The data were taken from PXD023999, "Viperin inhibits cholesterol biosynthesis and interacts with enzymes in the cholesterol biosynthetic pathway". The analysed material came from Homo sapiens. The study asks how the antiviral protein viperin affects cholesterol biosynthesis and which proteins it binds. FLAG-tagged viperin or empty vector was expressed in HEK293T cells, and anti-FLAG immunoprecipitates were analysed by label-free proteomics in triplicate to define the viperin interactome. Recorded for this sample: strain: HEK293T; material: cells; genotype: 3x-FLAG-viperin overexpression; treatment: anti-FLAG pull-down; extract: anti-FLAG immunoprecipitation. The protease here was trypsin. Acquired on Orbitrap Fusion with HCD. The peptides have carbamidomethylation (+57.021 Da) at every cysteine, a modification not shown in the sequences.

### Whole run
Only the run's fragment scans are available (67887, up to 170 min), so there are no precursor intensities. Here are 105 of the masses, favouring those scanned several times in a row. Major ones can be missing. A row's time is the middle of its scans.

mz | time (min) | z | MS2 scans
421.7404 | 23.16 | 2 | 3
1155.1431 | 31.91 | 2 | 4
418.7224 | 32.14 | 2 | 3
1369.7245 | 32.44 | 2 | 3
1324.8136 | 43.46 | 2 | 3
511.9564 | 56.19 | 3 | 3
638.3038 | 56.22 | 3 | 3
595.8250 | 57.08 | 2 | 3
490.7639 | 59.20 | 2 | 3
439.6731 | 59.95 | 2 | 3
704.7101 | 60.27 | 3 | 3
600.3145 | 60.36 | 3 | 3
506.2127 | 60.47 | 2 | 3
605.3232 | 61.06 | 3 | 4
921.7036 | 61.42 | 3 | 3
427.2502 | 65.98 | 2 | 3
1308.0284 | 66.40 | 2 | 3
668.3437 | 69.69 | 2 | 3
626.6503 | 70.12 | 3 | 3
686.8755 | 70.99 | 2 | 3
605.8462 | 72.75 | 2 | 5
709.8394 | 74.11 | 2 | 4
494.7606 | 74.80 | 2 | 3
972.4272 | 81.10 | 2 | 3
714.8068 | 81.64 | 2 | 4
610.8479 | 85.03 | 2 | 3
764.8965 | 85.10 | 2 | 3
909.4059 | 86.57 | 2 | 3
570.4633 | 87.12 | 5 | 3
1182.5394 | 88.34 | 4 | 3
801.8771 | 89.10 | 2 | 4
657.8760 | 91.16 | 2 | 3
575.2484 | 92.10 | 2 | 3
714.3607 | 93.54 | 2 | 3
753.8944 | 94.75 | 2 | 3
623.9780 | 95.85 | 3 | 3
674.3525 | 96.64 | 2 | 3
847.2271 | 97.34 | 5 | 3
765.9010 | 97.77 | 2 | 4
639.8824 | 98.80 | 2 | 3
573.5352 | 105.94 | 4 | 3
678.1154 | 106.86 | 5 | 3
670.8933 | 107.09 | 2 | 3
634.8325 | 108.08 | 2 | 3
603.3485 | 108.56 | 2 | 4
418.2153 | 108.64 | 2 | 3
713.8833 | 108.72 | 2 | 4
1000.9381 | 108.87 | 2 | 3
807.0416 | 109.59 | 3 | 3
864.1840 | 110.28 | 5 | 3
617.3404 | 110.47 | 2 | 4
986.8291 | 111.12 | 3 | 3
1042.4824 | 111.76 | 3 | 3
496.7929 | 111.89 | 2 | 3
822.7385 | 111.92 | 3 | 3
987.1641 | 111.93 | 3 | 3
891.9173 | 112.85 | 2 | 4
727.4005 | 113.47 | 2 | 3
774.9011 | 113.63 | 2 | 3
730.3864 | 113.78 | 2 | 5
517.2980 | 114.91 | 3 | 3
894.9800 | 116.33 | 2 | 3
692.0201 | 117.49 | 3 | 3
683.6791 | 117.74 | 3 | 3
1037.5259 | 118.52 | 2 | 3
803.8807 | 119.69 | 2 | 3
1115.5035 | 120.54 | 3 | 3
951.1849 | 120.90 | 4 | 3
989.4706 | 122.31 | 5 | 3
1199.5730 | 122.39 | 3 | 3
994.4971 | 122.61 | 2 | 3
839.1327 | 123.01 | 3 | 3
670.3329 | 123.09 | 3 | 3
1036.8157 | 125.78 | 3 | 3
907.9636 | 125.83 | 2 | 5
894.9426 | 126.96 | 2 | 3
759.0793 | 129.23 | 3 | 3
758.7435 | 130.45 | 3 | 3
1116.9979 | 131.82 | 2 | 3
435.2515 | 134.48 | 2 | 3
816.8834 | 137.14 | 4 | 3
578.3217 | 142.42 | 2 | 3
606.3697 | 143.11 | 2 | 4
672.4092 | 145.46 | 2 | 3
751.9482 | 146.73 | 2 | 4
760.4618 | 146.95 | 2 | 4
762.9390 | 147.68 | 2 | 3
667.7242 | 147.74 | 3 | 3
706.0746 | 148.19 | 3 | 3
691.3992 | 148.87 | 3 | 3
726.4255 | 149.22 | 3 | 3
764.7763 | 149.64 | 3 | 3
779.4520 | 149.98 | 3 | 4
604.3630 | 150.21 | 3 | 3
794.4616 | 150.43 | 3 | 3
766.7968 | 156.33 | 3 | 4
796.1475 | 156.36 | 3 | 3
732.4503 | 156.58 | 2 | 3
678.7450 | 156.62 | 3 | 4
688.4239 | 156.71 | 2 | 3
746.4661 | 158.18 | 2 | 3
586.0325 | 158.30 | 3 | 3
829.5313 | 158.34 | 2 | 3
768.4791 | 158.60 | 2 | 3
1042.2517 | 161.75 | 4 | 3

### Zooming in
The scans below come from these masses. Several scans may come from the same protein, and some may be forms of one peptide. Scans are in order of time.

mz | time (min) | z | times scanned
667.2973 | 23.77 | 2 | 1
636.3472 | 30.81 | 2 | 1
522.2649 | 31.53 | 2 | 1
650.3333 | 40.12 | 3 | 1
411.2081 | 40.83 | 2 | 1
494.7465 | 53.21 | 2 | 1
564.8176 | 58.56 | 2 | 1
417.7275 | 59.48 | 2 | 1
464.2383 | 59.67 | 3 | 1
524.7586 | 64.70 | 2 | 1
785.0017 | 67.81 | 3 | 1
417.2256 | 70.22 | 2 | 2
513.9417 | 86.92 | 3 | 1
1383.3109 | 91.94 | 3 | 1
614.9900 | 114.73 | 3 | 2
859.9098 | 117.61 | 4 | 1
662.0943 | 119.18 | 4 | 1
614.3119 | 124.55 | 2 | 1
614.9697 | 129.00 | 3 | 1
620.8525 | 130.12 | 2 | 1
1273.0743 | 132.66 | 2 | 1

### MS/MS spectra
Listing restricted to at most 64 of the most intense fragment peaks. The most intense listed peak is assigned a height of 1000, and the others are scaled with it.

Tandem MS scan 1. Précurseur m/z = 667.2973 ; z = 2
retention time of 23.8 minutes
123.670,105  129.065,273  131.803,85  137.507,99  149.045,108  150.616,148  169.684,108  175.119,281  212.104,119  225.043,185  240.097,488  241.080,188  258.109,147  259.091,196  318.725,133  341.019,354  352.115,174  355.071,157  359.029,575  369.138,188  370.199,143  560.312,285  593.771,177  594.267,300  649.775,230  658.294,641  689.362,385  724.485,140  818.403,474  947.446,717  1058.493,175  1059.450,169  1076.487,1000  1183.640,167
Possible identities:
1. EQEEEEQKER - 99%
What each peak is:
1076.487,y8
947.446,y7
658.294,p-H2O++
240.097,b2-H2O
818.403,y6
689.362,y5
594.267,y9-NH3++
560.312,y4
175.119,y1
369.138,b3-H2O
241.080,b2-NH3
593.771,y9-H2O++
258.109,b2

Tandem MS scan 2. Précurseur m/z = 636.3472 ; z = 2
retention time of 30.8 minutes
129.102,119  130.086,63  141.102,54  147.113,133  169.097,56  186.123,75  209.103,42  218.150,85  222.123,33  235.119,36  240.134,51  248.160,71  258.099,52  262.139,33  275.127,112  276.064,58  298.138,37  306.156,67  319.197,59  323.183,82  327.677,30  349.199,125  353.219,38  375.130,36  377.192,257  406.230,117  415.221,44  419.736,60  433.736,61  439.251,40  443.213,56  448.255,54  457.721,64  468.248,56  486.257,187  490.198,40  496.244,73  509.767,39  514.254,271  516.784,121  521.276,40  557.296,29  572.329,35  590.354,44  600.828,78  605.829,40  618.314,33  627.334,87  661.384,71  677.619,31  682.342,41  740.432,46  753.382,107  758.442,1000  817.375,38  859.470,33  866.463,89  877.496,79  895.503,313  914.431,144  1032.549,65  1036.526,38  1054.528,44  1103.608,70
Possible identities:
1. APAHHPAAISTAK - 99%
What each peak is:
758.442,y8
895.503,y9
514.254,b5
377.192,b4
486.257,a5
147.113,y1
349.199,a4
516.784,y10++
129.102,y1-H2O
406.230,y4
275.127,internal-HH
753.382,b8
866.463,b9
627.334,p-H2O++
218.150,y2
877.496,y9-H2O
600.828,y12++
496.244,b5-H2O
661.384,y7
1103.608,y11
306.156,b6++
1032.549,y10
130.086,y1-NH3
433.736,b9++
319.197,y3
169.097,b2
468.248,b10-H2O++
443.213,internal-PAHH
141.102,a2
448.255,y9++
240.134,b3
740.432,y8-H2O
1054.528,b11
590.354,y6
209.103,internal-AH
682.342,b7
439.251,y9-H2O++
1036.526,b11-H2O
353.219,internal-PAAI
235.119,internal-HP
222.123,b3-H2O

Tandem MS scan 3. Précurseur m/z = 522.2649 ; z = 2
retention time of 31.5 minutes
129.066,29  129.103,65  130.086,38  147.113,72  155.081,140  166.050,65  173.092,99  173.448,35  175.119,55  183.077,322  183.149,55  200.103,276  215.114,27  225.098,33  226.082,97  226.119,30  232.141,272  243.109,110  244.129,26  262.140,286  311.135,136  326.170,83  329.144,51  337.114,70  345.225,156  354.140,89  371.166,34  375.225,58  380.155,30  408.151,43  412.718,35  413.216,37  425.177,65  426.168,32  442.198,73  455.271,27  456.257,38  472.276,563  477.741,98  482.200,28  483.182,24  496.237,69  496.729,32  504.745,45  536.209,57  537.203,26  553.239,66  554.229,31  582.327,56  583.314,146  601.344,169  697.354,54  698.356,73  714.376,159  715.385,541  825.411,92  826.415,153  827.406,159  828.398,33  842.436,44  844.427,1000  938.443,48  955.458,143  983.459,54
Possible identities:
1. AQENQQIGR - 99%
What each peak is:
844.427,y7
715.385,y6
183.077,b2-NH3
200.103,b2
232.141,y2
601.344,y5
827.406,y7-NH3
345.225,y3
826.415,y7-H2O
955.458,y8-NH3
311.135,b3-H2O
243.109,internal-NQ
477.741,y8-H2O++
698.356,y6-NH3
553.239,b5-H2O
425.177,b4-H2O
175.119,y1
329.144,b3
456.257,y4-NH3
371.166,internal-NQQ
455.271,y4-H2O
215.114,y2-NH3
Likely interfering peptide: EAQNQPIDK, 2+, precursor 521.76. Ions: y1 147.113, y2 262.140, y3 375.225, y4 472.276, y6 714.376, y7 842.436

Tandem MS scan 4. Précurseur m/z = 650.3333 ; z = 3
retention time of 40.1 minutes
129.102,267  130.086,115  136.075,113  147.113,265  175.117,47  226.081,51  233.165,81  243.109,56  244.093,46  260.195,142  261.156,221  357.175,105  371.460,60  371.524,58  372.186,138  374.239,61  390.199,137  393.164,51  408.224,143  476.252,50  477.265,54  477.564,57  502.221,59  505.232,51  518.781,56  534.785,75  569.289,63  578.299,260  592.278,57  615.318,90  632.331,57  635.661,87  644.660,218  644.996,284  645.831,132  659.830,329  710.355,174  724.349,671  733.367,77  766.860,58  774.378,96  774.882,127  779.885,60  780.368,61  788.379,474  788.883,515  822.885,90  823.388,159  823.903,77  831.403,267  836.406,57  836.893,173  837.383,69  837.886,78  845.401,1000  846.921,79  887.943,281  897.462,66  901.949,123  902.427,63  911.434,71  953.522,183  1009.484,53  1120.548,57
Possible identities:
1. RTPGRPTSSQSYEQNIK - 99%
What each peak is:
845.401,b15++
724.349,b13++
788.883,y14-H2O++
788.379,b14++
659.830,b12++
644.996,p-NH3+++ 13C
887.943,y16-H2O++
129.102,y1-H2O
147.113,y1
578.299,b11++
644.660,p-NH3+++
836.893,b15-NH3++
260.195,y2
901.949,b16++
130.086,y1-NH3
136.075,Y immonium
534.785,b10++
569.289,b11-H2O++
374.239,y3
836.406,b15-H2O++
592.278,y10++
243.109,internal-QN
1009.484,y8

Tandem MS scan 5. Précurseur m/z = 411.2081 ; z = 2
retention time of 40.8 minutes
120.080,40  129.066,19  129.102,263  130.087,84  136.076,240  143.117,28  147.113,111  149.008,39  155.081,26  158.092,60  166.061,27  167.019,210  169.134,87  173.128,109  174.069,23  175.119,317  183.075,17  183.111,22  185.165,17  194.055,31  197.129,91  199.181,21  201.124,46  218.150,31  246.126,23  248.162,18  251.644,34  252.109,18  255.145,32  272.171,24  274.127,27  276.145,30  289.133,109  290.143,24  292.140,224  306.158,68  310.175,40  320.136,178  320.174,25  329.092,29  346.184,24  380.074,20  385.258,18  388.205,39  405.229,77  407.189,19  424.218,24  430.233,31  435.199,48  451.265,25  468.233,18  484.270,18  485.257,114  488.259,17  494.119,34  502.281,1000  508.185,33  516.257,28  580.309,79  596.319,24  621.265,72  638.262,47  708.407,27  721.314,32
Possible identities:
1. [Gln->pyro-Glu]-QAHPVMR - 99%
What each peak is:
502.281,y4
175.119,y1
292.140,a3
320.136,b3
485.257,y4-NH3
289.133,y2-NH3
197.129,internal-PV
169.134,internal-PV-CO
405.229,y3
306.158,y2
158.092,y1-NH3
388.205,y3-NH3
251.644,y4++
516.257,b5
155.081,a2
320.174,y5++
484.270,y4-H2O
183.075,b2
488.259,a5

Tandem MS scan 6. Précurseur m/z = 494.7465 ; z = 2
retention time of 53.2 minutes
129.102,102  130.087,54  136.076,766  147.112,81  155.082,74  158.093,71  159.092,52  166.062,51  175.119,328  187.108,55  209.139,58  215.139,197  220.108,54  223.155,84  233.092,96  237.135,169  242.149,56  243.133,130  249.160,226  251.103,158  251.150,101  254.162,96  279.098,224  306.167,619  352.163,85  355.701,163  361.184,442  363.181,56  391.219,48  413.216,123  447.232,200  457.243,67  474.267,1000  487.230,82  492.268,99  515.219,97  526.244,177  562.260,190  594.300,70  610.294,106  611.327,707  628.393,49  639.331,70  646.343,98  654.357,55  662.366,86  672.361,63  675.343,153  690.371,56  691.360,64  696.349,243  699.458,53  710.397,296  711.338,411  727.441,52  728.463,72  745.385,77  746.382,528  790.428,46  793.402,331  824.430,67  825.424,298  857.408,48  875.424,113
Possible identities:
1. YDVHLGER - 99%
What each peak is:
474.267,y4
136.076,Y immonium
611.327,y5
306.167,y5++
361.184,y3
175.119,y1
825.424,y7
710.397,y6
279.098,b2
237.135,internal-VH
355.701,y6++
251.103,a2
413.216,y7++
610.294,b5-H2O
251.150,internal-HL
352.163,internal-DVH
223.155,internal-HL-CO
158.093,y1-NH3
594.300,y5-NH3
457.243,y4-NH3
209.139,internal-VH-CO

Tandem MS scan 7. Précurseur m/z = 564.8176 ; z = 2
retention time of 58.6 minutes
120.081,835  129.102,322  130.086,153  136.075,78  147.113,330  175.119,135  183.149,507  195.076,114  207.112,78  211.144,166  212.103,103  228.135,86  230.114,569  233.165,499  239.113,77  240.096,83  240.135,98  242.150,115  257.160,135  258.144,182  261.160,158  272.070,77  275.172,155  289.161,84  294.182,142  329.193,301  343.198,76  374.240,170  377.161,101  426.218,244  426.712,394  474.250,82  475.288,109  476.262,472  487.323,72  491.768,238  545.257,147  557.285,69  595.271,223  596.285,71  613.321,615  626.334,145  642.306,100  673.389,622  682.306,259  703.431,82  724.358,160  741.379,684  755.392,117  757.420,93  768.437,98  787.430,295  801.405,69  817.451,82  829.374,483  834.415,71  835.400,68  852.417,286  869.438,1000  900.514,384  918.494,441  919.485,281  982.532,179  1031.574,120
Possible identities:
1. PLTDSQIVQK - 99%
What each peak is:
183.149,a2
918.494,y8
147.113,y1
129.102,y1-H2O
258.144,y2-NH3
982.532,b9
374.240,y3
211.144,b2
275.172,y2
130.086,y1-NH3
294.182,b3-H2O
257.160,y2-H2O
1031.574,y9
755.392,b7
642.306,b6
817.451,y7
343.198,y6-NH3++
487.323,y4

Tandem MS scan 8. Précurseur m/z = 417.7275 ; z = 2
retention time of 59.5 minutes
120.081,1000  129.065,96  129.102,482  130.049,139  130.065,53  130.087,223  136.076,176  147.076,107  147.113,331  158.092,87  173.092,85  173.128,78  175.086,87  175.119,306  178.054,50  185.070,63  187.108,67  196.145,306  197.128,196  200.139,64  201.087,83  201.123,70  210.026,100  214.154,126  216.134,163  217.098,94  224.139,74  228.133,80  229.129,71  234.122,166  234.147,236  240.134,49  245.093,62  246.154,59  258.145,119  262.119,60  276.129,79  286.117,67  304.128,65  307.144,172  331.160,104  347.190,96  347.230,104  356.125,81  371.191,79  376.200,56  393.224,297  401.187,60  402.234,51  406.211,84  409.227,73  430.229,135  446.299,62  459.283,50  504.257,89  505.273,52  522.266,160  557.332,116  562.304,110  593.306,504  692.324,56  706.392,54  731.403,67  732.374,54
Possible identities:
1. QLAEFAR - 99%
What each peak is:
120.081,F immonium
593.306,y5
175.119,y1
393.224,y3
522.266,y4
214.154,a2
504.257,y4-H2O
158.092,y1-NH3
224.139,b2-H2O
229.129,y2-NH3
246.154,y2
376.200,y3-NH3
706.392,y6

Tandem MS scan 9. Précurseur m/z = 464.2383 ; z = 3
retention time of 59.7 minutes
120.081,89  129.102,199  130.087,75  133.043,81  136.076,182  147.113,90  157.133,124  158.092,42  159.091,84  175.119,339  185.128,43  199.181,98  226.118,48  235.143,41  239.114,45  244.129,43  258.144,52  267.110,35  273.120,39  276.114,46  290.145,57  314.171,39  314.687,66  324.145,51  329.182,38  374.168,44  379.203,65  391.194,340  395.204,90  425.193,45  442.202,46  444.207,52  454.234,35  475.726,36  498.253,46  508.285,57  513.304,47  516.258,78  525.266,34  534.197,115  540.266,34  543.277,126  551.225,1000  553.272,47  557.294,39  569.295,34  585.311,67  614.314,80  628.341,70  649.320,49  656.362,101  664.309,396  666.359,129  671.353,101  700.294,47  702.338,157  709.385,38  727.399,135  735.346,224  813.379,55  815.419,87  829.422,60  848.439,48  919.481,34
Possible identities:
1. VDKEALALCTDR - 99%
What each peak is:
551.225,y4
664.309,y5
391.194,y3
175.119,y1
735.346,y6
727.399,b7
543.277,b5
157.133,internal-AL-CO
534.197,y4-NH3
656.362,b6
133.043,C(cam) immonium
290.145,y2
258.144,internal-KE
444.207,internal-DKEA
324.145,y5-NH3++
276.114,y4++
374.168,y3-NH3
244.129,internal-DK
185.128,internal-AL
158.092,y1-NH3
314.171,internal-EAL
273.120,y2-NH3
329.182,internal-KEA
709.385,b7-H2O
267.110,y4-H2O++
454.234,b4-H2O
525.266,b5-H2O

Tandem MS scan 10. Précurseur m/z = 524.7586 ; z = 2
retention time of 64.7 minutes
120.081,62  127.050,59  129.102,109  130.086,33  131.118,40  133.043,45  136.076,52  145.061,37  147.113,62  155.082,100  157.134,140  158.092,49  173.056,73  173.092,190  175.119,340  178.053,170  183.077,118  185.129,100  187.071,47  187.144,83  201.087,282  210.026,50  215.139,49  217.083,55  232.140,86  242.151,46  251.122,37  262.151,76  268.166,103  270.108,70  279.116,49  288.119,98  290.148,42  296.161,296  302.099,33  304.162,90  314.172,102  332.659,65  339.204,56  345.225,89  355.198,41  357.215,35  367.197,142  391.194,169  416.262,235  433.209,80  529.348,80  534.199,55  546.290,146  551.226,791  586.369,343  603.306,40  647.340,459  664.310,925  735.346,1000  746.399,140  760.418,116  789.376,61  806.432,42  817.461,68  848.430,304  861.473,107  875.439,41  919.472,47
Relative to scan 9, this peptide measures about 342.19 Da lighter. Shared peaks include that scan's y1, y2, y3, y4, y5 and y6. Shifted by that mass: that scan's b5 to 201.087 (b2 here), b6 to 314.172 (b3 here).
Possible identities:
1. EALALCTDR - 99%
What each peak is:
735.346,y6
664.310,y5
551.226,y4
175.119,y1
848.430,y7
296.161,b3-H2O
201.087,b2
173.092,a2
391.194,y3
367.197,b4-H2O
157.134,internal-AL-CO
183.077,b2-H2O
314.172,b3
185.129,internal-AL
332.659,y5++
217.083,internal-TD
534.199,y4-NH3
158.092,y1-NH3
919.472,y8
133.043,C(cam) immonium
290.148,y2
Likely interfering peptide: ADTLTLEER, 2+, precursor 524.27. Ions: b2 187.071, b3 288.119, y2 304.162, y3 433.209, y4 546.290, y5 647.340, y6 760.418, y7 861.473

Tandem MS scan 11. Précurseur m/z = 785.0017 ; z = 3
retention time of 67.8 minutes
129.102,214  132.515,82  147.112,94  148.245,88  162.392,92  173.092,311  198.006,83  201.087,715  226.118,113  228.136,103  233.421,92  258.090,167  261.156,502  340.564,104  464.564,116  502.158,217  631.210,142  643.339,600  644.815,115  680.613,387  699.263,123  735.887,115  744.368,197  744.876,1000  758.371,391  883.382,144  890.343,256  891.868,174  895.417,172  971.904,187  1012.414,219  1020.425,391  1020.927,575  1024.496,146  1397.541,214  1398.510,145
Possible identities:
1. AEIPCEDEQEQEHN[Deamidated]GPLDNK - 90%
What each peak is:
201.087,b2
643.339,y6
1020.927,y17++ 13C
261.156,y2
758.371,y7
1020.425,y17++
680.613,y17+++
173.092,a2
502.158,internal-PCED
129.102,y1-H2O
971.904,y16++
891.868,y15++
895.417,y8
258.090,internal-PC
147.112,y1

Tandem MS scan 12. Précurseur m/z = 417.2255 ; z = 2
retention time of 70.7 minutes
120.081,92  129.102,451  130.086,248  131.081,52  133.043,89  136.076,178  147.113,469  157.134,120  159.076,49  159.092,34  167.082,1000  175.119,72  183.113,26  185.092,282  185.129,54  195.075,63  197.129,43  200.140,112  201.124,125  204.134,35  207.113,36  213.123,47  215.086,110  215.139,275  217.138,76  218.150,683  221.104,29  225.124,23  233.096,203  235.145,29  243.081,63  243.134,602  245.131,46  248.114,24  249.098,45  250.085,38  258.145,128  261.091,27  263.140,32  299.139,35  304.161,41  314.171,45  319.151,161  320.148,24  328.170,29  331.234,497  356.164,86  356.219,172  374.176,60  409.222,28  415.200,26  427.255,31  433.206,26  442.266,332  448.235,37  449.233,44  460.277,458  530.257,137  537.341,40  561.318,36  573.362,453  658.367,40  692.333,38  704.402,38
Possible identities:
1. EMLELAK - 99%
What each peak is:
218.150,y2
243.134,internal-LE
331.234,y3
147.113,y1
460.277,y4
573.362,y5
129.102,y1-H2O
442.266,y4-H2O
215.139,internal-LE-CO
130.086,y1-NH3
233.096,a2
356.219,internal-LEL
201.124,y2-NH3
157.134,internal-LA-CO
200.140,y2-H2O
356.164,b3-H2O
217.138,internal-ML-CO
243.081,b2-H2O
374.176,b3
185.129,internal-LA
245.131,internal-ML
314.171,internal-ELA
704.402,y6
427.255,internal-LELA
261.091,b2
225.124,internal-LE-H2O

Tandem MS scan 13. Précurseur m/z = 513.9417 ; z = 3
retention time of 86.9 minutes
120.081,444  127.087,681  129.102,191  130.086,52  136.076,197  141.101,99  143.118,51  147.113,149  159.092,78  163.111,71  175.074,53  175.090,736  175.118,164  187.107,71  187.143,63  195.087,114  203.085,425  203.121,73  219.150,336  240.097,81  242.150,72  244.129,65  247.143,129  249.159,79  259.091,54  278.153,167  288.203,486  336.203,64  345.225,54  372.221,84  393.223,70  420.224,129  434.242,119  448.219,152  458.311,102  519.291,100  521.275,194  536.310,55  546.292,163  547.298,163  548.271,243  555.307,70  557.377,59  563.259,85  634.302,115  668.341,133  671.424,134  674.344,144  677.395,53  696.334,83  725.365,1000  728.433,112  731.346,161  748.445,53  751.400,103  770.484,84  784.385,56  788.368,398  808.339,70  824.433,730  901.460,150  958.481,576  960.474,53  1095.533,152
Possible identities:
1. VFVVHGIGPACDLR - 99%
What each peak is:
958.481,y9
288.203,y2
120.081,F immonium
788.368,y7
219.150,a2
548.271,y10++
175.118,y1
731.346,y6
1095.533,y10
901.460,y8
674.344,b13-H2O++
247.143,b2
634.302,y5
563.259,y4
393.223,internal-VVHG
336.203,internal-VVH

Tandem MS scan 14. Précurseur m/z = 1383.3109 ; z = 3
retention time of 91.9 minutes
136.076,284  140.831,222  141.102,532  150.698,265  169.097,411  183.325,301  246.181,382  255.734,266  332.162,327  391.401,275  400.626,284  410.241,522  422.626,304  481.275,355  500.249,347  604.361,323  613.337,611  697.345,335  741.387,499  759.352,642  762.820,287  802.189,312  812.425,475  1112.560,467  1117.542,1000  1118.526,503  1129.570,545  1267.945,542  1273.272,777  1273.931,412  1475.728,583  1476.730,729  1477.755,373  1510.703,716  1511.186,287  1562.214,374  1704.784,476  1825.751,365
Possible identities:
1. APYPALQASETPEETEAEPESTSEKPSDVNTEETSVAVK - 90%
What each peak is:
1117.542,y21++
1476.730,y14 13C
613.337,b6
1475.728,y14
1129.570,b11
141.102,a2
410.241,internal-PALQ
741.387,b7
812.425,b8
169.097,b2
246.181,y2
481.275,internal-PALQA
500.249,b5
332.162,b3
604.361,y6
136.076,Y immonium

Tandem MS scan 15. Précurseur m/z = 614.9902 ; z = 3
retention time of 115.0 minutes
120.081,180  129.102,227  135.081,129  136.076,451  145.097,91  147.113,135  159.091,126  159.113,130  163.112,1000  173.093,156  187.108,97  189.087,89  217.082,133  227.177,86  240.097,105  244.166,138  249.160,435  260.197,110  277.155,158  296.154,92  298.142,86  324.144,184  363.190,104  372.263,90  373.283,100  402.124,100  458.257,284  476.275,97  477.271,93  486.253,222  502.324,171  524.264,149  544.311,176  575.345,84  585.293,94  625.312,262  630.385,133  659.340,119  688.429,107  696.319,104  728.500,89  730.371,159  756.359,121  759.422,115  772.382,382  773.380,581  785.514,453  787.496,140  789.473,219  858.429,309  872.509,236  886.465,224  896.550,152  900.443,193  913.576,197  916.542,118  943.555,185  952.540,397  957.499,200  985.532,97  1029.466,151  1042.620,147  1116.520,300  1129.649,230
Possible identities:
1. ISVSLQEEASGGSLAAPAR - 60%
What each peak is:
772.382,y16++
886.465,b8
957.499,b9

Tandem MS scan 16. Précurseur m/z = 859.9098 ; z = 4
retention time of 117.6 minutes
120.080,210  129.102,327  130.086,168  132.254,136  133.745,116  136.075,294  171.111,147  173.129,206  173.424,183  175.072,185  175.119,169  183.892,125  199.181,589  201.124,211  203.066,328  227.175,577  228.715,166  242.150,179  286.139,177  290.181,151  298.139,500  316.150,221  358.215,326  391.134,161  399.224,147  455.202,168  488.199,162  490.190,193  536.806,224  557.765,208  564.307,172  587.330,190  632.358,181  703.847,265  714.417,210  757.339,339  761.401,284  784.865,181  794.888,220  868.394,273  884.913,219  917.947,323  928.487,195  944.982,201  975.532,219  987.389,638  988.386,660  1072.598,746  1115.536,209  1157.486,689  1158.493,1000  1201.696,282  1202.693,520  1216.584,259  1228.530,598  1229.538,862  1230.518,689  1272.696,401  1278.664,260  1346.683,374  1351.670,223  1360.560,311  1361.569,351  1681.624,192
Possible identities:
1. DSLGDIDSEKDSLNIVM[Oxidation]DQGDTPTLEEDLKK - 90%
What each peak is:
1158.493,b11-NH3
1072.598,y9
1157.486,b11-H2O
298.139,b3-H2O
203.066,b2
129.102,y1-H2O
917.947,y16++
761.401,y6
868.394,y15++
536.806,y9++
316.150,b3
794.888,y14++
975.532,y8
587.330,y10++
175.072,a2
632.358,y5
286.139,internal-LGD
130.086,y1-NH3
488.199,b5
399.224,internal-LGDI

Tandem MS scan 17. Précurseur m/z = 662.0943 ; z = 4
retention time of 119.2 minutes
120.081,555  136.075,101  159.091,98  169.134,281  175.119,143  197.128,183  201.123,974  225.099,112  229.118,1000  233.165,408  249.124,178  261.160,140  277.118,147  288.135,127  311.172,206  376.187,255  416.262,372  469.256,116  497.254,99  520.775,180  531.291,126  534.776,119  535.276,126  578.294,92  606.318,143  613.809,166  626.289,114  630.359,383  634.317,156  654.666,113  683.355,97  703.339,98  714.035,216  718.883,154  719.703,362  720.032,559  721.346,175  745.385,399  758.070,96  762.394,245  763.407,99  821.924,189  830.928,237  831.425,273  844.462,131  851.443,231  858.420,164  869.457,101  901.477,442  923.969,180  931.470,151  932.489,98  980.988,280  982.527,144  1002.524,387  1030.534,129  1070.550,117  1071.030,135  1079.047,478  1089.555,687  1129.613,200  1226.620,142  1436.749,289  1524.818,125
Possible identities:
1. VEFLPVNWHSPLHSTGVDVDLQR - 99%
What each peak is:
229.118,b2
201.123,a2
1089.555,y10
720.032,y19+++ 13C
120.081,F immonium
1079.047,y19++
901.477,y8
233.165,internal-FL-CO
745.385,y6
1002.524,y9
630.359,y5
416.262,y3
719.703,y19+++
1436.749,y13
169.134,internal-PV-CO
980.988,y17++
831.425,y15++ 13C
376.187,b3
762.394,y14++
830.928,y15++
311.172,internal-PVN
821.924,y15-H2O++
197.128,internal-PV
923.969,y16++
249.124,internal-EF-CO
721.346,internal-PVNWHS
613.809,y11++
718.883,y13++
277.118,internal-EF
175.119,y1
1226.620,y11
261.160,internal-FL
844.462,y7
1030.534,y18++
531.291,y4
1070.550,y19-NH3++
225.099,internal-HS
497.254,internal-PVNW
159.091,W immonium

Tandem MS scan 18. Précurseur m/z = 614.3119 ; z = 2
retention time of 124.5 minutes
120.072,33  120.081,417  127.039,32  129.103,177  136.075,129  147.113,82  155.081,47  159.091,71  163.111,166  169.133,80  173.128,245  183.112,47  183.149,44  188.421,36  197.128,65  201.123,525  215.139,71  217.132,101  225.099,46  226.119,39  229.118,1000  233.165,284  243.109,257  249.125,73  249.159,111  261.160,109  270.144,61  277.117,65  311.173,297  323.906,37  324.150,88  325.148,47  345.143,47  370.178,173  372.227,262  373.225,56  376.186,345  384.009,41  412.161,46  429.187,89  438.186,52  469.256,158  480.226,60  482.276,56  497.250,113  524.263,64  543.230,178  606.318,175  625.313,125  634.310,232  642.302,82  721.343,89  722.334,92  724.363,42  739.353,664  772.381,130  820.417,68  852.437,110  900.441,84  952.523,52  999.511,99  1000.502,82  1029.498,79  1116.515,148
Against scan 17, this peptide measures about 1417.74 Da lighter. Recurring here: that scan's b2 and b3. Moved by the same mass, divided by the ion's charge: that scan's y19++ to 370.178 (y6++ here).
Possible identities:
1. VEFLPVNWHS - 99%
What each peak is:
229.118,b2
739.353,y6
201.123,a2
120.081,F immonium
376.186,b3
311.173,internal-PVN
233.165,internal-FL-CO
243.109,y2
634.310,internal-PVNWH
543.230,y4
370.178,y6++
497.250,internal-PVNW
852.437,y7
261.160,internal-FL
999.511,y8
722.334,y6-NH3
429.187,y3
721.343,y6-H2O
642.302,y5
169.133,internal-PV-CO
249.125,internal-EF-CO
159.091,W immonium
197.128,internal-PV
277.117,internal-EF
438.186,internal-NWH
225.099,y2-H2O

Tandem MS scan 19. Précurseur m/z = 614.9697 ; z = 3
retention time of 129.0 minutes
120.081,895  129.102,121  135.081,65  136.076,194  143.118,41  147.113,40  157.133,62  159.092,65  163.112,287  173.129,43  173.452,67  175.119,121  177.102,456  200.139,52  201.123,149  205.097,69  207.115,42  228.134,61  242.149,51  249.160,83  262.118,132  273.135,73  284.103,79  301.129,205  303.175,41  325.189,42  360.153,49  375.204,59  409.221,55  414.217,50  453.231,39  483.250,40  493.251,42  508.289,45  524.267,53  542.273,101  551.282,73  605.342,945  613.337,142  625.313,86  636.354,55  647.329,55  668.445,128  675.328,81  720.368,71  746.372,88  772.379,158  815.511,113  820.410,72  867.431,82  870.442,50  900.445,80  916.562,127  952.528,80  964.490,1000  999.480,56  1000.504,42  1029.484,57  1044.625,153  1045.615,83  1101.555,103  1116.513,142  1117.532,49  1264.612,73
Possible identities:
1. GFFNIYHPFDPVAYR - 99%
What each peak is:
964.490,y8
605.342,y5
120.081,F immonium
177.102,a2
301.129,internal-YH
136.076,Y immonium
262.118,internal-FN
175.119,y1
1101.555,y9
542.273,y9-H2O++
746.372,y12++
867.431,y7
551.282,y9++
273.135,internal-YH-CO
1264.612,y10
720.368,y6
205.097,b2
228.134,internal-NI
375.204,internal-FNI
409.221,y3
200.139,internal-NI-CO
414.217,internal-IYH
360.153,internal-PFD
508.289,y4
303.175,y5++

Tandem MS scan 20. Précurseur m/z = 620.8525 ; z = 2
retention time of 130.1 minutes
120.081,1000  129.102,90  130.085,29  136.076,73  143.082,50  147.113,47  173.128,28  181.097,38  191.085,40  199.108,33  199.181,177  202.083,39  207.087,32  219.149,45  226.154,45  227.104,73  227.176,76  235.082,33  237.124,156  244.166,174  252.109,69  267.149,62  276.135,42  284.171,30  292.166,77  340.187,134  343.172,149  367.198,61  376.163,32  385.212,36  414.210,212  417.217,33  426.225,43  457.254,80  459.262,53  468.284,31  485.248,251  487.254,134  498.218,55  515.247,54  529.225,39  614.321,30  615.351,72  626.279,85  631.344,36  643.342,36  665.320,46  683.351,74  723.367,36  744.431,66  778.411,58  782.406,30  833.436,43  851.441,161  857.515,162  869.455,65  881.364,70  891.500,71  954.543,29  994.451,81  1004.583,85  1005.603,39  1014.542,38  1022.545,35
Possible identities:
1. LIYKPEIFFA - 70%
What each peak is:
120.081,F immonium
199.181,a2
857.515,b7
237.124,y2
340.187,internal-PEI
487.254,internal-PEIF
1004.583,b8
227.176,b2
136.076,Y immonium
744.431,b6
723.367,y6
468.284,internal-KPEI

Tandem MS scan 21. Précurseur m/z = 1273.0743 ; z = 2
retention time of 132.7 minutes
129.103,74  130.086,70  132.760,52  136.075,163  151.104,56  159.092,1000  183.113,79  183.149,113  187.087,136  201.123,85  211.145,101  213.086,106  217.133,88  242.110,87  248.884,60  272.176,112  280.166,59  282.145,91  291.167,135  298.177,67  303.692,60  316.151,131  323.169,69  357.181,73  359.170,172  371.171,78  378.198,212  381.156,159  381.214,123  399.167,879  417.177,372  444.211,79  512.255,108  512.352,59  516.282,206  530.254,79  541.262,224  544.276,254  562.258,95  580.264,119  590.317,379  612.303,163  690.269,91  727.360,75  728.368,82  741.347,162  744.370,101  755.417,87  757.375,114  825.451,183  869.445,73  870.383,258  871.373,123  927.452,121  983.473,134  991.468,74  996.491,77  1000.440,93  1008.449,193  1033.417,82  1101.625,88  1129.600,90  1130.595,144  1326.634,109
Possible identities:
1. ETWIPFNSEDSQQLEEAYSSGK - 90%
What each peak is:
159.092,W immonium
399.167,b3-H2O
417.177,b3
870.383,y8
541.262,y5
378.198,y4
1008.449,y18++
359.170,internal-PFN
136.075,Y immonium
612.303,y6
741.347,y7
291.167,y3
983.473,y9
183.149,internal-IP-CO
1326.634,y12
512.255,b4-H2O
213.086,b2-H2O
211.145,internal-IP
690.269,internal-PFNSED
530.254,b4
129.103,y1-H2O
130.086,y1-NH3

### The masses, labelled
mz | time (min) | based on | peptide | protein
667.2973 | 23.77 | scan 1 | EQEEEEQKER | ACIN1
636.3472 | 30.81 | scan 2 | APAHHPAAISTAK | RRP12
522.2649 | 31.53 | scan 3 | AQENQQIGR | DDHD2
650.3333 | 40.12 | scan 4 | RTPGRPTSSQSYEQNIK | EIF4E2
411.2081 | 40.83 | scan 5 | [Gln->pyro-Glu]-QAHPVMR | RRP12
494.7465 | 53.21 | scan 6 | YDVHLGER | DDHD2
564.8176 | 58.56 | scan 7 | PLTDSQIVQK | ACIN1
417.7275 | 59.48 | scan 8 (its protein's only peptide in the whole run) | QLAEFAR | YY1 (or a close relative) (rests on one peptide)
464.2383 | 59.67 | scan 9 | VDKEALALCTDR | DDHD2
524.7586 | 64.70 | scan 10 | EALALCTDR | DDHD2
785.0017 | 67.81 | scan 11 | AEIPCEDEQEQEHN[Deamidated]GPLDNK | SRPK1
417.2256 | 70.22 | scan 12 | EMLELAK | PSMD14
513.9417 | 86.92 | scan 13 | VFVVHGIGPACDLR | DDHD2
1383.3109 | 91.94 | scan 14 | APYPALQASETPEETEAEPESTSEKPSDVNTEETSVAVK | DDHD2
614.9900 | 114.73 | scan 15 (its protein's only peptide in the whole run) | ISVSLQEEASGGSLAAPAR (uncertain) | PNPLA6, if the peptide is right (rests on one peptide)
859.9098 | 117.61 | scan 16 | DSLGDIDSEKDSLNIVM[Oxidation]DQGDTPTLEEDLKK | DDHD2
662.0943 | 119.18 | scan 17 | VEFLPVNWHSPLHSTGVDVDLQR | DDHD2
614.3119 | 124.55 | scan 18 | VEFLPVNWHS | DDHD2
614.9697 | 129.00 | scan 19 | GFFNIYHPFDPVAYR | DDHD2
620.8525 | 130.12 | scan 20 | LIYKPEIFFA (uncertain) | DDHD2, if the peptide is right
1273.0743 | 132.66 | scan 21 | ETWIPFNSEDSQQLEEAYSSGK | DDHD2

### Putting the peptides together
- Scans 1 and 7: 2 peptides of Apoptotic chromatin condensation inducer in the nucleus (ACIN1, Q9UKV3). These scans cover residues 1228-1237 and 1254-1263 of its 1341 residues.
- Scans 2 and 5: 2 peptides of RRP12-like protein (RRP12, Q5JTH9). These scans cover residues 274-286 and 504-510 of its 1297 residues.
- Scans 3, 6, 9, 10, 13, 14, 16, 17, 18, 19 and 21: 11 peptides of Triacylglycerol hydrolase DDHD2 (DDHD2, O94830). These scans cover residues 54-75, 89-96, 217-230, 256-287, 366-396, 411-422, 532-546 and 604-642 of its 711 residues. Scan 20 may belong here too.